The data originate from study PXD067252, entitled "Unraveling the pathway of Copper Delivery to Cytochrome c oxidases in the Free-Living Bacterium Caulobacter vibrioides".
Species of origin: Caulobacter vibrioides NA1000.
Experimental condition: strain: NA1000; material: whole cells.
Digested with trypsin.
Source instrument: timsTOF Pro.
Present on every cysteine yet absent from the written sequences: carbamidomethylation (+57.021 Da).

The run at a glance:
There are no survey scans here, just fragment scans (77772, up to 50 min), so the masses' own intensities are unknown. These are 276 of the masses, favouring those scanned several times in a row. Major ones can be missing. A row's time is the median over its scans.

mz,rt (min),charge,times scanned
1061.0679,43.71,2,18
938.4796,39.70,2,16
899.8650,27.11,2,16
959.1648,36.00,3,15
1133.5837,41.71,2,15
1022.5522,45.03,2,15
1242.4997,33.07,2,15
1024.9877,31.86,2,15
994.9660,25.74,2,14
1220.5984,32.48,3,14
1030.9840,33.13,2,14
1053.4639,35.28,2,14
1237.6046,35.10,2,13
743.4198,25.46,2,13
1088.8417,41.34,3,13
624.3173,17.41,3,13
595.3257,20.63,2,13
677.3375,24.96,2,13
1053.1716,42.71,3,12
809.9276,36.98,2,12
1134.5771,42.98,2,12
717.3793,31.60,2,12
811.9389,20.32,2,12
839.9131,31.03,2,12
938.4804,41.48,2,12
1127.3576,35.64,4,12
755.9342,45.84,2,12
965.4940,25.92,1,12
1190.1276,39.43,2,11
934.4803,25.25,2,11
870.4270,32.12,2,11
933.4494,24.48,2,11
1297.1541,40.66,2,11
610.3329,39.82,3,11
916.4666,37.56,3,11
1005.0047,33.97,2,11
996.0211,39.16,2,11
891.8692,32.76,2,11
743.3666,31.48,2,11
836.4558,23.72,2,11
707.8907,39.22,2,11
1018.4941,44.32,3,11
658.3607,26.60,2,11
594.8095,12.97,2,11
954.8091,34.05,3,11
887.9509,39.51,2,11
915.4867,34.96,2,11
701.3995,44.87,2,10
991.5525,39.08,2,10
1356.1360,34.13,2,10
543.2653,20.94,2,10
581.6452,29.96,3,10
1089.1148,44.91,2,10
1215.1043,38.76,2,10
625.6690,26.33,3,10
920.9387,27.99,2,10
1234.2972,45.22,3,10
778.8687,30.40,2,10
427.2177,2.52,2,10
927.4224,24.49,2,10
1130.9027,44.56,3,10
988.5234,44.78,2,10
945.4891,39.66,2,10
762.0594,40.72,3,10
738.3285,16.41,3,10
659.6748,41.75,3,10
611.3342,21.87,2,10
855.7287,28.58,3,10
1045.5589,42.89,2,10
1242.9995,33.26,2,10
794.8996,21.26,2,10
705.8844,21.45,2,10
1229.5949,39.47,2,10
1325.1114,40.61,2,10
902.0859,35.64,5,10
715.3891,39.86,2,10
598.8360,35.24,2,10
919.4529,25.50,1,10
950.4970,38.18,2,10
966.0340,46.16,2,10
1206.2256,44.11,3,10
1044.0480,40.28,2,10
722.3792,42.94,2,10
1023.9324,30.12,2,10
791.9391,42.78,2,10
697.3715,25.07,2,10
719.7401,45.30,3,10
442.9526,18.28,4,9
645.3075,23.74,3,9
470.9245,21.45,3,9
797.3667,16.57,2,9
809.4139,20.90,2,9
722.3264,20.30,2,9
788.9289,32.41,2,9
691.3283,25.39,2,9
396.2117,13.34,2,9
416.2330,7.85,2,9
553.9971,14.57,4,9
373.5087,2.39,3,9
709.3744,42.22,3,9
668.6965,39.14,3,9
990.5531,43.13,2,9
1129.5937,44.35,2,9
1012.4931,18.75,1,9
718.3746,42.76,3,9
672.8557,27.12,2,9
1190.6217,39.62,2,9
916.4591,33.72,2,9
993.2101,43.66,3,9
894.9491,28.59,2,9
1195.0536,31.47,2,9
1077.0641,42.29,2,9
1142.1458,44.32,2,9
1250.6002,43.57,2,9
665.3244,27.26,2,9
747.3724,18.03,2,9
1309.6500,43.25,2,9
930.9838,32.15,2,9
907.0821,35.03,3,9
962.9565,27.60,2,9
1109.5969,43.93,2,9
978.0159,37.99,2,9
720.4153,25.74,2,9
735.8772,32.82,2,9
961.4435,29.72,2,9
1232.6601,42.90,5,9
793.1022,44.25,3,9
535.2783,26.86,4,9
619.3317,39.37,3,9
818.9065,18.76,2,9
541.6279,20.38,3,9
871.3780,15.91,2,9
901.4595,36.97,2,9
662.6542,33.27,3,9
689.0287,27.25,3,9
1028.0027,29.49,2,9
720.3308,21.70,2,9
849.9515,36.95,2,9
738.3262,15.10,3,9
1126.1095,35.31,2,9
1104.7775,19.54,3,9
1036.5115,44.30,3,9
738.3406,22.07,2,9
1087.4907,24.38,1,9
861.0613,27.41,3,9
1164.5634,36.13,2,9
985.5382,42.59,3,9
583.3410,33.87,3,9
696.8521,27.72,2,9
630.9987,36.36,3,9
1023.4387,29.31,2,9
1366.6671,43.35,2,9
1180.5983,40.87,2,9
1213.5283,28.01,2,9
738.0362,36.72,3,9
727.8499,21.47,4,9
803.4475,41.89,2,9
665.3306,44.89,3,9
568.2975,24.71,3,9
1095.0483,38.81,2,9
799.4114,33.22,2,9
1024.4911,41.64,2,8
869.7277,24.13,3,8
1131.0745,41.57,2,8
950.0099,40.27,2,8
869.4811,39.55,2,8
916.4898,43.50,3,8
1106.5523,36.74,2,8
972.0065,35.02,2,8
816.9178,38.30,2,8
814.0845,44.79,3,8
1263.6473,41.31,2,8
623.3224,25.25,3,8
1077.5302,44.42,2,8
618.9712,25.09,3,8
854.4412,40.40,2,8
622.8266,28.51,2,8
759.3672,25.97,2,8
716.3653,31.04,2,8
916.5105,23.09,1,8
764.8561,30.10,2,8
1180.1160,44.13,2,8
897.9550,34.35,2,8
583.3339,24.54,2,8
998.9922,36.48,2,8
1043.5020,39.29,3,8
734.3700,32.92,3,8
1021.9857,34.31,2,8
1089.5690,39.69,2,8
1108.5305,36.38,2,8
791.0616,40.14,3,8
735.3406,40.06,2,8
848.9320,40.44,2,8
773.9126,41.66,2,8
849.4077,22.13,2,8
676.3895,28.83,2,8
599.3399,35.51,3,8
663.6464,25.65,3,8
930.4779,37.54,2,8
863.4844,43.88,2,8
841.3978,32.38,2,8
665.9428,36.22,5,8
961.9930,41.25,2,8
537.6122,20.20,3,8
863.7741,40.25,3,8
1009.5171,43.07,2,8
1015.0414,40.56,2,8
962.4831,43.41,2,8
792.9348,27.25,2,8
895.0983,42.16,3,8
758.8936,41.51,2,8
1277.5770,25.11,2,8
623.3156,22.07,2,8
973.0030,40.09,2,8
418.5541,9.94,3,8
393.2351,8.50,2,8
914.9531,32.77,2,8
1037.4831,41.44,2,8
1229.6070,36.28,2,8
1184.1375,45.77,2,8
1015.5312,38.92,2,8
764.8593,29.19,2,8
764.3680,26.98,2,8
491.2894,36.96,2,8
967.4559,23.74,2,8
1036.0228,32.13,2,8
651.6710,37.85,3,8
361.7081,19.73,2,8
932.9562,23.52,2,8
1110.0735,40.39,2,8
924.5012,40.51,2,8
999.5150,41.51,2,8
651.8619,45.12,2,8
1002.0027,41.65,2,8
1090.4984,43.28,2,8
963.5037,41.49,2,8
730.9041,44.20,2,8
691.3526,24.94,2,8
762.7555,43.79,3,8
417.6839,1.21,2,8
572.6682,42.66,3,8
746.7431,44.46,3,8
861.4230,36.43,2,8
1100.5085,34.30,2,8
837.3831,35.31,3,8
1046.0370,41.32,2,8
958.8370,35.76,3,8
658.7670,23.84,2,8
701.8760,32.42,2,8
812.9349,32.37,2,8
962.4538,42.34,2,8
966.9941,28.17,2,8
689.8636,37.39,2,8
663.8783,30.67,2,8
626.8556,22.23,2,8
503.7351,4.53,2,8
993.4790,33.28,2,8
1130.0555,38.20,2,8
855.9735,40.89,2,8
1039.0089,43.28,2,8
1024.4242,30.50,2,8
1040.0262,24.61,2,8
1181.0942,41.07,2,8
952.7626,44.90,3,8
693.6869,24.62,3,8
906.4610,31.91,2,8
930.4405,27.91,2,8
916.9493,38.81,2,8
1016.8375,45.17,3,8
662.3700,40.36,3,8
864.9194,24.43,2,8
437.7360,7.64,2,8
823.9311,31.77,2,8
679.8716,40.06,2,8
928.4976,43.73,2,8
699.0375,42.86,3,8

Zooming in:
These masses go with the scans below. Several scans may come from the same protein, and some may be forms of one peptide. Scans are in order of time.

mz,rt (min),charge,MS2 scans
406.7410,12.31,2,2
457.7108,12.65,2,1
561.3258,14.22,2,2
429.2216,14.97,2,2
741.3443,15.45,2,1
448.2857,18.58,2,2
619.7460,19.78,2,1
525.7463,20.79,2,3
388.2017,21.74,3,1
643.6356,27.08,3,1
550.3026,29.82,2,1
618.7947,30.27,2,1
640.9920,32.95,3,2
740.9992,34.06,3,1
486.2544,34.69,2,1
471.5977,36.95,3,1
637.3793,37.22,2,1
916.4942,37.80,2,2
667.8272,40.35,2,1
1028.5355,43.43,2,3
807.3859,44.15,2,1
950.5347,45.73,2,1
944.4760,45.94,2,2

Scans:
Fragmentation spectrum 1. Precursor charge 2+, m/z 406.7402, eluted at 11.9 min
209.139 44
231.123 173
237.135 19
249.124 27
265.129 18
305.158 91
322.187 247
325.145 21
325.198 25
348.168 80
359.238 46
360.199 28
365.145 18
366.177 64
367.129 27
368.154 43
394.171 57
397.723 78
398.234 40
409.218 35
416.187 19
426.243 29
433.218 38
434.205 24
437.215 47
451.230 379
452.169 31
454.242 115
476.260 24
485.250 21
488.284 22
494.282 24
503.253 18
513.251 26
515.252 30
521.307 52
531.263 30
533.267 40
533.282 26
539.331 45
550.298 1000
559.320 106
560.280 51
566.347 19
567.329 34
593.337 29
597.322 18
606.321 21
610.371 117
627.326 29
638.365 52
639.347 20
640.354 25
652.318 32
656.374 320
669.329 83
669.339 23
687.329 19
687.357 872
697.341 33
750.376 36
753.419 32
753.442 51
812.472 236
Annotated peaks:
- y(3) +IAR, 359.24
- y(4) +E, 488.28
- y(5) +A, 559.32
- y(6) +P, 656.37
- b(3) +RPA, 325.20
- b(4) +E, 454.24
- b(5) +I, 567.33
- b(6) +A, 638.37
- y(6)-NH3, 639.35
- b(2)-NH3, 237.14
- b(4)-NH3, 437.22
- b(5)-NH3, 550.30
- a(5), 539.33
- a(6), 610.37
- prec, 812.47
Sequence: RPAEIAR (prob. 95%)

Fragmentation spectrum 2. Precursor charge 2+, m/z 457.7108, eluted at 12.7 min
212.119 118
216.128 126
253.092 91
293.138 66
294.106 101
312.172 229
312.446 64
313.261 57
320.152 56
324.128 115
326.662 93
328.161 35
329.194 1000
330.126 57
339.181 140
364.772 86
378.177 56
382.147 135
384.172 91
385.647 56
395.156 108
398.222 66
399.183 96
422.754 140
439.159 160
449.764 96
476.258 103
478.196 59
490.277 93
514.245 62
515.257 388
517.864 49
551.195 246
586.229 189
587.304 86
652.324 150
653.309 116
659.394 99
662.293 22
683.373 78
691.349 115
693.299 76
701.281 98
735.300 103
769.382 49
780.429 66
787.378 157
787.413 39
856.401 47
Annotated peaks:
- y(3) +PGR, 329.19
- y(5) +AD, 515.26
- y(6) +H, 652.32
- y(6)^2+, 326.66
- y(7)^2+ +D, 384.17
- b(5), 586.23
- y(3)-NH3, 312.17
- b(3)-H2O, 382.15
- internal DHA, 324.13
- internal DHAD, 439.16
Sequence: FDHADPGR (prob. 99%)

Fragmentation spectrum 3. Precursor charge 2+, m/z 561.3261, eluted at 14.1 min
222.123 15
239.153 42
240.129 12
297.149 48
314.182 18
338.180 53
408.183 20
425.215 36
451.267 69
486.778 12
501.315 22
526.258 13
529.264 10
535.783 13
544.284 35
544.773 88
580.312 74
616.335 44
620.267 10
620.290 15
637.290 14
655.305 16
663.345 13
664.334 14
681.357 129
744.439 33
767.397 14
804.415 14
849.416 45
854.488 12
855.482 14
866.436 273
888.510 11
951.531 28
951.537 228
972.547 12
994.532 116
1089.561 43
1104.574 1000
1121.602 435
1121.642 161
Annotated peaks:
- y(9), 854.49
- y(10) +P, 951.54
- b(10), 888.51
- prec, 1121.64
Sequence: AVPPRPGAAASK (prob. 90%)
Likely also present: QKGQTEIYR (2+, m/z 561.80): b(3) 314.18, y(2) 338.18, y(3) 451.27, y(4) 580.31, y(5) 681.36, y(7) 866.44, y(8) 994.53

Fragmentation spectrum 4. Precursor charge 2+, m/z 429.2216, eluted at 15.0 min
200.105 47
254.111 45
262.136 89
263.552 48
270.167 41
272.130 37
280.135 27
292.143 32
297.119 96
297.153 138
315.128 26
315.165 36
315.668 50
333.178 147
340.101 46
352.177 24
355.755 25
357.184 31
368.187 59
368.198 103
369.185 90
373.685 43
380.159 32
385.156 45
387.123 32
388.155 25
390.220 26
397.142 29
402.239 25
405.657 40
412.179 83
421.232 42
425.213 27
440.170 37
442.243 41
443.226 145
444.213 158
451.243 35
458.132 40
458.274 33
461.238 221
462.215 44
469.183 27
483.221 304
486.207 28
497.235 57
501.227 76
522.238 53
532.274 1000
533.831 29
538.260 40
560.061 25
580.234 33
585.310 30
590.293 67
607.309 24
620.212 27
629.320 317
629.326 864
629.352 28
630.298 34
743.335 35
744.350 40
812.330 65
Annotated peaks:
- y(2) +DK, 262.14
- y(3) +A, 333.18
- y(4) +Q, 461.24
- y(5) +A, 532.27
- y(6) +P, 629.33
- y(6)^2+, 315.17
- y(7) +D, 744.35
- y(4)-H2O, 443.23
- y(4)-NH3, 444.21
- internal AQ, 200.11
- internal QAD, 315.13
- internal PAQAD, 483.22
Sequence: LDPAQADK (prob. 99%)

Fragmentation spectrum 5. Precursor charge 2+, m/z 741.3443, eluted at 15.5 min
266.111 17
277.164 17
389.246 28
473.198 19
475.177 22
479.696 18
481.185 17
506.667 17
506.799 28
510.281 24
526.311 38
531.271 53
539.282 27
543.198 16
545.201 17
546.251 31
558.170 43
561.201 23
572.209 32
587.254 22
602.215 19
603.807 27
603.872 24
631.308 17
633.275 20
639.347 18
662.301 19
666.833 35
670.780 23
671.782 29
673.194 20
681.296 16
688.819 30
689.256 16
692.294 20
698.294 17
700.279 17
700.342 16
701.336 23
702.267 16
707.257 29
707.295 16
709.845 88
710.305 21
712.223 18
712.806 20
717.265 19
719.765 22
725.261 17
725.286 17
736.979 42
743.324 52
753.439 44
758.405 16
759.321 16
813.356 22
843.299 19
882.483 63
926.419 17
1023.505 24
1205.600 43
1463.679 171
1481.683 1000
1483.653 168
Annotated peaks:
- y(3) +LTR, 389.25
- y(4) +H, 526.31
- y(6) +QV, 753.44
- y(7) +E, 882.48
- y(8)^2+ +H, 510.28
- y(10) +EG, 1205.60
- prec, 1481.68
Sequence: EM(+15.99)EGHEQVHLTR (prob. 90%)

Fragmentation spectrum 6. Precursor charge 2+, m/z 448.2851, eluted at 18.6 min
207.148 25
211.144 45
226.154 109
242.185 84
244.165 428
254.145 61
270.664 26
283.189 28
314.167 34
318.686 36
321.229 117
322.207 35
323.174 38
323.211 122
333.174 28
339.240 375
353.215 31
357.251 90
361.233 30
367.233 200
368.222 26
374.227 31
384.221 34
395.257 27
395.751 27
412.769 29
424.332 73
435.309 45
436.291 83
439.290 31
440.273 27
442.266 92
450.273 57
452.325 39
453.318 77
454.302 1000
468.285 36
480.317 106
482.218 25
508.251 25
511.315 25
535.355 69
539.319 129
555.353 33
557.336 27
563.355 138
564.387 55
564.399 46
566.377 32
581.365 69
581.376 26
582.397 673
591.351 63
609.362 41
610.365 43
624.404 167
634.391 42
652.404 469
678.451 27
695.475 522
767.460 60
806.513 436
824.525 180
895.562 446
Annotated peaks:
- y(2) +PK, 244.17
- y(3) +L, 357.25
- y(4) +P, 454.30
- y(5) +K, 582.40
- y(6) +I, 695.48
- y(7) +E, 824.53
- y(7)^2+, 412.77
- b(3) +AEI, 314.17
- b(4) +K, 442.27
- b(5) +P, 539.32
- b(6) +L, 652.40
- y(2)-H2O, 226.15
- y(3)-H2O, 339.24
- y(4)-H2O, 436.29
- y(5)-NH3^2+, 283.19
- y(6)-NH3, 678.45
- y(7)-H2O, 806.51
- b(6)-H2O, 634.39
- a(6), 624.40
- prec, 895.56
- internal PL, 211.14
- internal IK, 242.19
- internal IKPL, 452.33
- internal EIKP, 468.29
Sequence: AEIKPLPK (prob. 99%)

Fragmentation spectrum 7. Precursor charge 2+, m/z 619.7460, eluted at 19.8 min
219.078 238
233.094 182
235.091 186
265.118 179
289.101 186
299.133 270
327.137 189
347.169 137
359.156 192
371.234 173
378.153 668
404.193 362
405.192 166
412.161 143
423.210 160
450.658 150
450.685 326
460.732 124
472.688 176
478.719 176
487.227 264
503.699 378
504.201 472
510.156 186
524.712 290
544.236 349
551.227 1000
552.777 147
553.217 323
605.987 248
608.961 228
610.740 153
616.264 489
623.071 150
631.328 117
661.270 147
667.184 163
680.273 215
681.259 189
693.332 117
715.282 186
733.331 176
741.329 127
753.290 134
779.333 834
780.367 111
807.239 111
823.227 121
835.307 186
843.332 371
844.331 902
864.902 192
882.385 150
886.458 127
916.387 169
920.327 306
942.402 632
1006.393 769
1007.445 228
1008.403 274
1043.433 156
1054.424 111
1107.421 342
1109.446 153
Annotated peaks:
- y(3) +GDR, 347.17
- y(4) +G, 404.19
- y(5) +M(+15.99), 551.23
- y(6) +E, 680.27
- y(7) +Y, 843.33
- y(8) +Y, 1006.39
- y(8)^2+, 503.70
- y(9) +T, 1107.42
- b(2) +MT, 233.09
- b(6), 835.31
- y(5)-CH4SO, 487.23
- y(7)-CH4SO, 779.33
- y(8)-CH4SO, 942.40
- b(3)-H2O, 378.15
- prec-H2O^2+, 610.74
- y(8)^2+ isotope, 504.20
Sequence: MTYYEM(+15.99)GGDR (prob. 99%)

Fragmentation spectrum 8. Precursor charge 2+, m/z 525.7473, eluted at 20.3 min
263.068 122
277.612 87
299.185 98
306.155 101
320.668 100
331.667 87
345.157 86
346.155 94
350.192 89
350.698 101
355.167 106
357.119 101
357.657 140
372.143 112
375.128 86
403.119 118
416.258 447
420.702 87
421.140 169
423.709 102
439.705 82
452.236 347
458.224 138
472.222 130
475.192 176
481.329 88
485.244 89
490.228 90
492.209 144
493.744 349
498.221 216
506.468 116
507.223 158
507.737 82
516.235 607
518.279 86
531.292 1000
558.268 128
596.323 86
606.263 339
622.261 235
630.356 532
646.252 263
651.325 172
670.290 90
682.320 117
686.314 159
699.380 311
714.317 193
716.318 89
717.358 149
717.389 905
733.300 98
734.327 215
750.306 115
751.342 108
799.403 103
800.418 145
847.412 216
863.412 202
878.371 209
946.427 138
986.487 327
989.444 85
Annotated peaks:
- y(4), 416.26
- y(5) +D, 531.29
- y(6) +V, 630.36
- y(7) +S, 717.39
- y(9)^2+ +DM(+15.99), 490.23
- b(4), 421.14
- y(7)-H2O, 699.38
- y(7)-H2O^2+, 350.19
- y(8)-NH3, 847.41
- y(8)-H2O^2+, 423.71
Sequence: ADM(+15.99)SVDAGLR (prob. 99%)

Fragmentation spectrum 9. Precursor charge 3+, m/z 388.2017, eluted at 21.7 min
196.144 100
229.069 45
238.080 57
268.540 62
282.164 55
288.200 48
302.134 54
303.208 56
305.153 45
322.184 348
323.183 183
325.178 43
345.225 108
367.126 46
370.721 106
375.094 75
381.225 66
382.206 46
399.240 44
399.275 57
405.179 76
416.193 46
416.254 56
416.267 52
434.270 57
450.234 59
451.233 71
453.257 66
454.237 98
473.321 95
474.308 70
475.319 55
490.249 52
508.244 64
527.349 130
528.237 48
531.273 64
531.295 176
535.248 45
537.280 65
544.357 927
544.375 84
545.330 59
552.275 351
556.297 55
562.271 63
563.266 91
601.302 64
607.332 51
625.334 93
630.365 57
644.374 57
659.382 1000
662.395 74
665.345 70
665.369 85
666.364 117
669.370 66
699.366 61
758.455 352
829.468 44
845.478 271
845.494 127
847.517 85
Annotated peaks:
- y(2) +RK, 303.21
- y(4) +GL, 473.32
- y(5) +A, 544.36
- y(6) +D, 659.38
- y(7) +V, 758.46
- y(8) +S, 845.48
- y(3)-NH3, 399.28
- y(7)-H2O^2+, 370.72
- y(10)-H2O^2+, 537.28
- internal SVD, 302.13
Sequence: ADMSVDAGLRK (prob. 99%)

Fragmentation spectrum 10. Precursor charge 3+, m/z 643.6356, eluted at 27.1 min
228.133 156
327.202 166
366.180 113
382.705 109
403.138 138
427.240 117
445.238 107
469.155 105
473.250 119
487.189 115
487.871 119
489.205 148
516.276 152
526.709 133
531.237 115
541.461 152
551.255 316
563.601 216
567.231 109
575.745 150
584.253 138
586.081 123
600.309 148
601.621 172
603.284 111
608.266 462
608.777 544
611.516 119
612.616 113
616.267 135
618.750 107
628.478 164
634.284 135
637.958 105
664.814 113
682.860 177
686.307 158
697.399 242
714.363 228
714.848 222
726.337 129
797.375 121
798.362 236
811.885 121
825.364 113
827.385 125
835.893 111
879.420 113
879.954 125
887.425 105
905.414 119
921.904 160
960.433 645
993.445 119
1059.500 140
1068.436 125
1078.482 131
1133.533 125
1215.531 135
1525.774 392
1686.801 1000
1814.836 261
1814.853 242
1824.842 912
Annotated peaks:
- y(4), 551.26
- y(9), 1078.48
- y(10) +H, 1215.53
- y(10)^2+, 608.27
- y(11)^2+ +I, 664.81
- y(14) +CVV, 1686.80
- y(15)^2+ +A, 879.42
- y(16) +G, 1814.85
- b(4), 403.14
- b(7) +VVI, 714.36
- y(6)-CH4SO, 697.40
- y(9)-NH3^2+, 531.24
- b(6)-NH3, 584.25
- b(11)-H2O^2+, 575.75
- prec-NH3^3+, 637.96
Sequence: NGACVVIHSDDPIM(+15.99)TQR (prob. 99%)

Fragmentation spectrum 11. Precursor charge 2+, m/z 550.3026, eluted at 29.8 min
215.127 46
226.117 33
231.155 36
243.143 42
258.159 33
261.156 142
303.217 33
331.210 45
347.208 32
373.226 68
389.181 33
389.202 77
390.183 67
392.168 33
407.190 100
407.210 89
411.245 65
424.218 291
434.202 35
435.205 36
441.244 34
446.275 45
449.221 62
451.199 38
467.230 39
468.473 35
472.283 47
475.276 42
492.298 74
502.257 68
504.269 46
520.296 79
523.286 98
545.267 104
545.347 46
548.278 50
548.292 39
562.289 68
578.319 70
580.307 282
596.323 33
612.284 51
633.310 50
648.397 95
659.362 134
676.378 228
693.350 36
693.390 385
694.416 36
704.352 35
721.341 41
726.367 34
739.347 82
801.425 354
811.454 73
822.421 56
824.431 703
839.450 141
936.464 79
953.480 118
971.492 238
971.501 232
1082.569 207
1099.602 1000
Annotated peaks:
- y(2) +NK, 261.16
- y(3) +Y, 424.22
- y(4) +V, 523.29
- y(5) +G, 580.31
- y(6) +L, 693.39
- y(7) +M, 824.43
- y(8) +F, 971.50
- b(3) +KFM, 407.21
- b(4) +L, 520.30
- b(6) +GV, 676.38
- b(7) +Y, 839.45
- b(8) +N, 953.48
- y(2)-H2O, 243.14
- y(3)-NH3, 407.19
- b(2)-H2O, 258.16
- b(3)-H2O, 389.20
- b(3)-NH3, 390.18
- b(6)-NH3, 659.36
- b(7)-NH3, 822.42
- b(8)-NH3, 936.46
- a(4), 492.30
- a(7), 811.45
- internal GVYN, 434.20
- internal FMLG, 449.22
Sequence: KFMLGVYNK (prob. 99%)

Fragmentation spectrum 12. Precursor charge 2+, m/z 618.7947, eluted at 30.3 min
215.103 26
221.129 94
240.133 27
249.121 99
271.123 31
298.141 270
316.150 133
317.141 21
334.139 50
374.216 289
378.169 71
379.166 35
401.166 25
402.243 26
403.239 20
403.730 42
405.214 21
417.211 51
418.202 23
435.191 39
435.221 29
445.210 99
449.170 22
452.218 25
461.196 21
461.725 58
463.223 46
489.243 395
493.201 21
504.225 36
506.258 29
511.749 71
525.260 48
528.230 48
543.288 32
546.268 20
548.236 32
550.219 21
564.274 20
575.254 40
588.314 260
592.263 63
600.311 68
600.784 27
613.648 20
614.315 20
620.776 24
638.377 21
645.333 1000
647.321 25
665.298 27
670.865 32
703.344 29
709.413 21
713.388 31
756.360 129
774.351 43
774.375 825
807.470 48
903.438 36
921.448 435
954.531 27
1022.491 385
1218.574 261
Annotated peaks:
- y(4), 374.22
- y(5) +D, 489.24
- y(6) +V, 588.31
- y(7) +G, 645.33
- y(8) +E, 774.38
- y(9) +F, 921.45
- y(10) +T, 1022.49
- y(10)^2+, 511.75
- b(2) +DV, 215.10
- b(3) +T, 316.15
- b(4) +F, 463.22
- b(5) +E, 592.26
- y(8)-H2O, 756.36
- y(9)-H2O, 903.44
- y(9)-H2O^2+, 452.22
- b(3)-H2O, 298.14
- b(4)-H2O, 445.21
- internal FEG, 334.14
- internal TFE, 378.17
- internal EGVD, 401.17
- internal TFEG, 435.19
Sequence: DVTFEGVDGAAR (prob. 99%)

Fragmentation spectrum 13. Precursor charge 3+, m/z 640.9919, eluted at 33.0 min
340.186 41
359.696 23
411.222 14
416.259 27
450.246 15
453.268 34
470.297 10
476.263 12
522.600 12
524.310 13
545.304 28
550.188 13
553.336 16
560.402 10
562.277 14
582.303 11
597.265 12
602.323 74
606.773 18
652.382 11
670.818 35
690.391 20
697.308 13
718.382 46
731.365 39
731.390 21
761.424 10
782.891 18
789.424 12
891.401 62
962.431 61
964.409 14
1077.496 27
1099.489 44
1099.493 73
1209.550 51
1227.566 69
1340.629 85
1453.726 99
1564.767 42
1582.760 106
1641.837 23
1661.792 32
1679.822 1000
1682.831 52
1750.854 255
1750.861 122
Annotated peaks:
- y(4), 416.26
- y(5) +E, 545.30
- y(6) +G, 602.32
- y(7) +E, 731.37
- y(8) +C, 891.40
- y(9) +A, 962.43
- y(10) +H, 1099.49
- y(11) +Q, 1227.57
- y(12) +I, 1340.63
- y(12)^2+, 670.82
- y(13) +L, 1453.73
- y(14) +E, 1582.76
- y(15) +P, 1679.82
- y(16) +A, 1750.85
- y(11)-H2O, 1209.55
- y(14)-H2O, 1564.77
- y(14)-H2O^2+, 782.89
- y(15)-H2O, 1661.79
- internal PEL, 340.19
- internal APEL, 411.22
- internal IQHA, 450.25
- internal PELI, 453.27
- internal PELIQH, 718.38
Sequence: AVAPELIQHACEGEGLAR (prob. 99%)

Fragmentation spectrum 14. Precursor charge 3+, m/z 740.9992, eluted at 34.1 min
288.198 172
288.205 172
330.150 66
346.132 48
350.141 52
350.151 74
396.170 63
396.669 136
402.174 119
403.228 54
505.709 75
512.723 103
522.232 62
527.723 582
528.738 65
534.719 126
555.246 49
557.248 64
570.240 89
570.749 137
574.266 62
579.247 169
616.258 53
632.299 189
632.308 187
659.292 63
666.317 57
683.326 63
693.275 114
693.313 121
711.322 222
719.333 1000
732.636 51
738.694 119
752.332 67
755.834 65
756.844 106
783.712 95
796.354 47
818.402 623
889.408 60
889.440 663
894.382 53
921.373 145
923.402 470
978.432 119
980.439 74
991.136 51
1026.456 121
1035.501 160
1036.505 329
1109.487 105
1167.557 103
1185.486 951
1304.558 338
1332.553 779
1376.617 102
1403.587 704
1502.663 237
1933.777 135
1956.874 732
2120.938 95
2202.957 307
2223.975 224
Annotated peaks:
- y(2) +LR, 288.21
- y(3) +D, 403.23
- y(5) +ND, 632.30
- y(6) +S, 719.33
- y(7) +V, 818.40
- y(8) +A, 889.44
- y(9) +F, 1036.51
- y(10) +M, 1167.56
- y(13)^2+ +PDM, 755.83
- y(17), 1956.87
- b(3) +TYH, 402.17
- b(5) +AT, 574.27
- b(6) +H, 711.32
- b(8) +PD, 923.40
- b(9)^2+ +M, 527.72
- b(10) +M, 1185.49
- b(11) +F, 1332.55
- b(12) +A, 1403.59
- b(13) +V, 1502.66
- b(17), 1933.78
- b(6)-H2O, 693.31
- a(6), 683.33
- a(11), 1304.56
- internal MFA, 350.15
- internal PDMMFA, 693.28
Sequence: TYHATHPDMMFAVSNDDLR (prob. 99%)

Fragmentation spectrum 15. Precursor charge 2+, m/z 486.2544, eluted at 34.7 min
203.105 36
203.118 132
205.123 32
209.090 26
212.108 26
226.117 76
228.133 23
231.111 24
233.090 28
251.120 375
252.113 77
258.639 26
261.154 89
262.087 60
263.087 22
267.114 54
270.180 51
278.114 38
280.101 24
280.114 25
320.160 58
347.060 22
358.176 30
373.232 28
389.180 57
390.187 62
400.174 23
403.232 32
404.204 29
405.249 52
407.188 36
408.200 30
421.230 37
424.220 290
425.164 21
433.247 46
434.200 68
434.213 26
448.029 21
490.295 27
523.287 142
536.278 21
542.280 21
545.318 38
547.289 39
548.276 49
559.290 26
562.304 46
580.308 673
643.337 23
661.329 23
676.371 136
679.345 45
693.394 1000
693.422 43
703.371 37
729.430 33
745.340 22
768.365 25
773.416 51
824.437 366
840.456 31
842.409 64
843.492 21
Compared with scan 11, the neutral mass is about 128.10 Da lighter. The peaks in common include scan 11's y(2), y(3), y(4), y(5), y(6) and y(7).
Annotated peaks:
- y(2) +NK, 261.15
- y(3) +Y, 424.22
- y(4) +V, 523.29
- y(5) +G, 580.31
- y(6) +L, 693.39
- y(7) +M, 824.44
- y(3)-NH3, 407.19
- y(6)-NH3, 676.37
- y(7)-NH3^2+, 404.20
- a(2), 251.12
- internal LGV, 270.18
- internal YN, 278.11
- internal GVY, 320.16
- internal LGVY, 433.25
Sequence: FMLGVYNK (prob. 99%)

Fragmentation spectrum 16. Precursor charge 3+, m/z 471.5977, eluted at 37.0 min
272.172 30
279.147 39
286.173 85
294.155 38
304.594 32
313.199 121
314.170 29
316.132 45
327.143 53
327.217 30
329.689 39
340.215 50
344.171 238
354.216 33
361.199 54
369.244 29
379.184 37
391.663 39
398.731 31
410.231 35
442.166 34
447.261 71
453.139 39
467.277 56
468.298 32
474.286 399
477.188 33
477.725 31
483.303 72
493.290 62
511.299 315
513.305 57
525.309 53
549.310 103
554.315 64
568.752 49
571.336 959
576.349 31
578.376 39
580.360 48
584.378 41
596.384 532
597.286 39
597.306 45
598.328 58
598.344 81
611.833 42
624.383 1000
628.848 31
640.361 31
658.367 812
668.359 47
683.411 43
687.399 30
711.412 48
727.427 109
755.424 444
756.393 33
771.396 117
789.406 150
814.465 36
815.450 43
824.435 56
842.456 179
Annotated peaks:
- y(2) +WR, 361.20
- y(3) +I, 474.29
- y(4) +P, 571.34
- y(4)^2+, 286.17
- y(5) +S, 658.37
- y(5)^2+, 329.69
- y(6) +M, 789.41
- y(10)^2+, 628.85
- b(3) +GVR, 313.20
- b(5) +PT, 511.30
- b(6) +L, 624.38
- b(7) +M, 755.42
- b(8) +S, 842.46
- y(2)-NH3, 344.17
- y(5)-H2O, 640.36
- y(6)-H2O, 771.40
- b(5)-H2O, 493.29
- a(5), 483.30
- a(6), 596.38
- a(7), 727.43
- a(8), 814.47
- internal MSP, 316.13
Sequence: GVRPTLMSPIWR (prob. 99%)

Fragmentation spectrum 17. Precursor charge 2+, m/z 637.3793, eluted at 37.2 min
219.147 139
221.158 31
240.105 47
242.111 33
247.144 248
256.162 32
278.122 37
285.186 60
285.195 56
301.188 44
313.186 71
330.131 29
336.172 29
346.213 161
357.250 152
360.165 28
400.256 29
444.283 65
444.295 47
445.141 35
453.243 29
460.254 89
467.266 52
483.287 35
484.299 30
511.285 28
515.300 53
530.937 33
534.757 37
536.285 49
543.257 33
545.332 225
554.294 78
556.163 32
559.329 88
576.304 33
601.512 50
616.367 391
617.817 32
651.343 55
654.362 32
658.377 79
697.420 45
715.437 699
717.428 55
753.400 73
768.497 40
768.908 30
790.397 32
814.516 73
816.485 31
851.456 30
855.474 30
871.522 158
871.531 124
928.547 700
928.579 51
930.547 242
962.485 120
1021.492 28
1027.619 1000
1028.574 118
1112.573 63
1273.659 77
Annotated peaks:
- y(3) +PIK, 357.25
- y(4) +S, 444.28
- y(5) +T, 545.33
- y(6) +A, 616.37
- y(7) +V, 715.44
- y(8) +V, 814.52
- y(9) +G, 871.52
- y(10) +G, 928.55
- y(11) +V, 1027.62
- b(2) +FV, 247.14
- b(3) +V, 346.21
- b(5) +GG, 460.25
- b(6) +V, 559.33
- y(7)-H2O, 697.42
- a(2), 219.15
- internal VVGG, 313.19
Sequence: FVVGGVVATSPIK (prob. 99%)

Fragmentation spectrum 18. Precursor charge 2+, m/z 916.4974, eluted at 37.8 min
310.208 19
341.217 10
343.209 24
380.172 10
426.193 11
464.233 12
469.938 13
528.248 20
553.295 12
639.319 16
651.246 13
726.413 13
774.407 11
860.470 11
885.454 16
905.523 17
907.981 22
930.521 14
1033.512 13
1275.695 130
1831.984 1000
Annotated peaks:
- y(3) +PAR, 343.21
- y(12), 1275.70
- b(4), 341.22
- b(10), 885.45
- y(6)-NH3, 726.41
- prec-NH3^2+, 907.98
- prec, 1831.98
Sequence: LGVATDTGAVGFMIRPAR (prob. 60%)

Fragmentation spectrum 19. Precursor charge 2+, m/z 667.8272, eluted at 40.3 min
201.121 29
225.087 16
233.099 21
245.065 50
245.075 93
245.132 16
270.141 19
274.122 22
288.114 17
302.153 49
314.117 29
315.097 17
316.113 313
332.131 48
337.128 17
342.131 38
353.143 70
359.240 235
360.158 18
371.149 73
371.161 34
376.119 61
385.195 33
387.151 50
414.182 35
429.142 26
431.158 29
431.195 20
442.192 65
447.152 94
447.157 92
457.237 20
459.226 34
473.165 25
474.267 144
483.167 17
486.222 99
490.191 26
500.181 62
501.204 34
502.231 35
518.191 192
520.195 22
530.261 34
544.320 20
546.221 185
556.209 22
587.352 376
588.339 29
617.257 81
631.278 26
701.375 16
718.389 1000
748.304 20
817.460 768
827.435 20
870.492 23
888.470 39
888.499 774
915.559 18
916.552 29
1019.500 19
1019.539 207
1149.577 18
Annotated peaks:
- y(3) +IAR, 359.24
- y(4) +D, 474.27
- y(5) +I, 587.35
- y(6) +M, 718.39
- y(7) +V, 817.46
- y(8) +A, 888.50
- y(9) +M, 1019.54
- b(3) +ADE, 316.11
- b(4) +M, 447.15
- b(5) +A, 518.19
- b(6) +V, 617.26
- b(7) +M, 748.30
- y(4)-NH3, 457.24
- y(6)-NH3, 701.38
- y(8)-H2O, 870.49
- b(4)-H2O, 429.14
- b(5)-H2O, 500.18
- a(3), 288.11
- internal DE, 245.08
- internal MI, 245.13
- internal MAV, 302.15
- internal MID, 360.16
- internal DEM, 376.12
- internal EMAV, 431.20
- internal VMID, 459.23
Sequence: ADEMAVMIDIAR (prob. 99%)

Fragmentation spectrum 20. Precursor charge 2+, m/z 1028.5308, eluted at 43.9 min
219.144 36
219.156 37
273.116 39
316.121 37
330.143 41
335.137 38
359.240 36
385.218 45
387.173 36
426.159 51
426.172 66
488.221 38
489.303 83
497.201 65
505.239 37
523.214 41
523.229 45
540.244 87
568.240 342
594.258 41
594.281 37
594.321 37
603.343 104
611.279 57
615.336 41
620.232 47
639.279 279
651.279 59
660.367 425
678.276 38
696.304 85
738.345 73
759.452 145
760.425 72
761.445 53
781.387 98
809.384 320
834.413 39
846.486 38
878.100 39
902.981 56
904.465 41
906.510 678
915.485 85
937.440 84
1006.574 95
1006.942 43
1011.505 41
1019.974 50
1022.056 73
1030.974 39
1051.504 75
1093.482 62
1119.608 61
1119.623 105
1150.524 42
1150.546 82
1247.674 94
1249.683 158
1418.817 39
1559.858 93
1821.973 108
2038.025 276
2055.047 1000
Annotated peaks:
- y(5), 489.30
- y(6) +N, 603.34
- y(7) +G, 660.37
- y(9) +FV, 906.51
- y(11) +NV, 1119.62
- y(12) +Q, 1247.67
- y(16), 1559.86
- y(18) +FD, 1821.97
- b(4), 497.20
- b(5) +A, 568.24
- b(6) +A, 639.28
- b(7) +G, 696.30
- b(8) +L, 809.38
- b(9) +Q, 937.44
- b(10) +N, 1051.50
- b(11) +V, 1150.55
- y(12)-H2O^2+, 615.34
- y(18)-NH3^2+, 902.98
- b(7)-H2O, 678.28
- a(5), 540.24
- a(6), 611.28
- a(8), 781.39
- internal GNSA, 330.14
Sequence: AYFDAAGLQNVFVGNSALAK (prob. 99%)

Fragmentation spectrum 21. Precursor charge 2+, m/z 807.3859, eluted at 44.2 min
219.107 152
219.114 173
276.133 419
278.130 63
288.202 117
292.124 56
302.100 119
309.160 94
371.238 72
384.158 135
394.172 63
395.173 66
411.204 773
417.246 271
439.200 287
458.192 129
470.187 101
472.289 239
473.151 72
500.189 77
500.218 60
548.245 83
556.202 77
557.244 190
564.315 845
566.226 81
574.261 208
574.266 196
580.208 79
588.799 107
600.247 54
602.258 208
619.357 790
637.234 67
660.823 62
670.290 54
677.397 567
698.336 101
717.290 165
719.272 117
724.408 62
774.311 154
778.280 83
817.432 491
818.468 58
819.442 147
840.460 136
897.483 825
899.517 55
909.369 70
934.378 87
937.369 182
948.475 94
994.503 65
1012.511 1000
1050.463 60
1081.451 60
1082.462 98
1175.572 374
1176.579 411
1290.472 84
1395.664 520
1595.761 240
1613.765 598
Annotated peaks:
- y(2) +IR, 288.20
- y(3) +E, 417.25
- y(4) +F, 564.32
- y(5) +L, 677.40
- y(6) +Y, 840.46
- y(7) +G, 897.48
- y(8) +D, 1012.51
- y(9) +Y, 1175.57
- y(11) +GY, 1395.66
- y(11)^2+, 698.34
- b(2) +AF, 219.11
- b(3) +G, 276.13
- b(4) +Y, 439.20
- b(5) +Y, 602.26
- b(6) +D, 717.29
- b(7) +G, 774.31
- b(8) +Y, 937.37
- b(9) +L, 1050.46
- y(8)-H2O, 994.50
- y(10)-H2O^2+, 660.82
- a(4), 411.20
- a(5), 574.27
- prec, 1613.77
- internal GYY, 384.16
- y(9) isotope, 1176.58
Sequence: AFGYYDGYLFEIR (prob. 99%)

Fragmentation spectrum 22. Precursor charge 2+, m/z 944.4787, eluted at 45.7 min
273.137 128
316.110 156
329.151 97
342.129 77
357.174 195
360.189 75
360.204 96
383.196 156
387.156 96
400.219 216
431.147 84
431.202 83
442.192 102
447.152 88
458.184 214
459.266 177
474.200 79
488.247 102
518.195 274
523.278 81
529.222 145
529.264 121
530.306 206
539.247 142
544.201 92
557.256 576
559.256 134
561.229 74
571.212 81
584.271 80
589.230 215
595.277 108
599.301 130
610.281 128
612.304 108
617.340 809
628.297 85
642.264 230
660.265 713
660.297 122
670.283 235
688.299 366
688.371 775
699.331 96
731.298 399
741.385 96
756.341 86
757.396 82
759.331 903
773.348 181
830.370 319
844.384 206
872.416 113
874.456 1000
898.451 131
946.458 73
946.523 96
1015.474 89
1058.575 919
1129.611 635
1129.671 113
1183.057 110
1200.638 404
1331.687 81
Annotated peaks:
- y(4), 360.20
- y(5) +V, 459.27
- y(6) +A, 530.31
- y(7) +S, 617.34
- y(8) +A, 688.37
- y(9) +W, 874.46
- y(11) +LA, 1058.58
- y(12) +A, 1129.61
- y(13) +A, 1200.64
- y(14) +M, 1331.69
- b(4), 357.17
- b(6) +AE, 557.26
- b(7) +M, 688.30
- b(8) +A, 759.33
- b(9) +A, 830.37
- y(16)-H2O^2+, 757.40
- b(6)-H2O, 539.25
- b(7)-H2O, 670.28
- a(6), 529.26
- a(7), 660.30
- internal DAEM, 447.15
Sequence: VAADAEMAALAWASAVAGGR (prob. 99%)

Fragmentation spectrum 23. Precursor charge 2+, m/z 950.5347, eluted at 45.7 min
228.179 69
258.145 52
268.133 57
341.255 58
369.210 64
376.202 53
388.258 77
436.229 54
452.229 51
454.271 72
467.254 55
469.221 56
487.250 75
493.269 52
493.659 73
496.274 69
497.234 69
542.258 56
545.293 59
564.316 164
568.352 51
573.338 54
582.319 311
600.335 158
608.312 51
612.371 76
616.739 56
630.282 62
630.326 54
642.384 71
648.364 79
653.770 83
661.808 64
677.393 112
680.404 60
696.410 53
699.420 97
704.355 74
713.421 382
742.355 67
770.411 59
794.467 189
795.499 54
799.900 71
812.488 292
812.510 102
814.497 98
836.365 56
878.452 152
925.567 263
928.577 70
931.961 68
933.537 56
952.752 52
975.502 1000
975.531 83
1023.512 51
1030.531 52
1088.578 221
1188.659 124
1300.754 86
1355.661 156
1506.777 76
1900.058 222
Annotated peaks:
- y(4), 436.23
- y(9), 878.45
- y(10) +P, 975.50
- y(11) +L, 1088.58
- y(13) +LV, 1300.75
- b(6), 487.25
- b(7) +L, 600.34
- b(8) +L, 713.42
- b(9) +V, 812.49
- b(10) +L, 925.57
- b(7)-H2O, 582.32
- b(9)-H2O, 794.47
- prec, 1900.06
- internal GVT, 258.15
Sequence: AGGVTTLLVLPGSANLFGGR (prob. 90%)

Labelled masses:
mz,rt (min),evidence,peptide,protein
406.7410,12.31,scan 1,RPAEIAR,ATP phosphoribosyltransferase regulatory subunit (A0A0H3CDV1)
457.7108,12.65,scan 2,FDHADPGR,lpxB
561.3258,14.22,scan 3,AVPPRPGAAASK,coq7
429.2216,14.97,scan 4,LDPAQADK,ATP phosphoribosyltransferase regulatory subunit (A0A0H3CDV1)
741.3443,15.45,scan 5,EM(+15.99)EGHEQVHLTR,coq7
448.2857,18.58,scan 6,AEIKPLPK,Imidazolonepropionase related amidohydrolase (A0A0H3C824)
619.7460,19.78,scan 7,MTYYEM(+15.99)GGDR,CC_3663
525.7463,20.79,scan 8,ADM(+15.99)SVDAGLR,CC_3663
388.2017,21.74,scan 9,ADMSVDAGLRK,CC_3663
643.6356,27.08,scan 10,NGACVVIHSDDPIM(+15.99)TQR,Imidazolonepropionase related amidohydrolase (A0A0H3C824)
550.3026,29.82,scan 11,KFMLGVYNK,CC_3663
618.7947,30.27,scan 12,DVTFEGVDGAAR,kduI
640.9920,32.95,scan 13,AVAPELIQHACEGEGLAR,lpxB
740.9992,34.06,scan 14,TYHATHPDMMFAVSNDDLR,kduI
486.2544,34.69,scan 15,FMLGVYNK,CC_3663
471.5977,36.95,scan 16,GVRPTLMSPIWR,coq7
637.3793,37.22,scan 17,FVVGGVVATSPIK,kduI
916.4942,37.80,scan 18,LGVATDTGAVGFMIRPAR (uncertain),"ATP phosphoribosyltransferase regulatory subunit (A0A0H3CDV1), if the peptide is right"
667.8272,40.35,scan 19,ADEMAVMIDIAR,Imidazolonepropionase related amidohydrolase (A0A0H3C824)
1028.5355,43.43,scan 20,AYFDAAGLQNVFVGNSALAK,lpxB
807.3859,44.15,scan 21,AFGYYDGYLFEIR,ATP phosphoribosyltransferase regulatory subunit (A0A0H3CDV1)
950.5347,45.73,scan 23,AGGVTTLLVLPGSANLFGGR,Imidazolonepropionase related amidohydrolase (A0A0H3C824)
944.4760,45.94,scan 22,VAADAEMAALAWASAVAGGR,ATP phosphoribosyltransferase regulatory subunit (A0A0H3CDV1)

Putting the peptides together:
- Scans 1, 4, 21 and 22: 4 peptides of ATP phosphoribosyltransferase regulatory subunit (CCNA_03627, A0A0H3CDV1). These scans cover residues 129-148, 238-244, 258-265 and 327-339 of its 386 residues. Scan 18 may belong here too.
- Scans 2, 13 and 20: 3 peptides of Lipid-A-disaccharide synthase (lpxB, A0A0H3C7X4). These scans cover residues 157-176, 178-185 and 326-343 of its 398 residues.
- Scans 3, 5 and 16: 3 peptides of 3-demethoxyubiquinol 3-hydroxylase (coq7, A0A0H3C8N7). These scans cover residues 4-15, 58-69 and 78-89 of its 186 residues.
- Scans 6, 10, 19 and 23: 4 peptides of Imidazolonepropionase related amidohydrolase (CCNA_02050, A0A0H3C824). These scans cover residues 42-49, 176-195, 304-315 and 371-387 of its 489 residues.
- Scans 7, 8, 9, 11 and 15: 5 peptides of Uncharacterized protein CC_3663 (CC_3663, Q9A2A3). These scans cover residues 17-35 and 207-216 of its 250 residues.
- Scans 12, 14 and 17: 3 peptides of 4-deoxy-L-threo-5-hexosulose-uronate ketol-isomerase (kduI, B8H5V5). These scans cover residues 5-23, 47-59 and 115-126 of its 279 residues.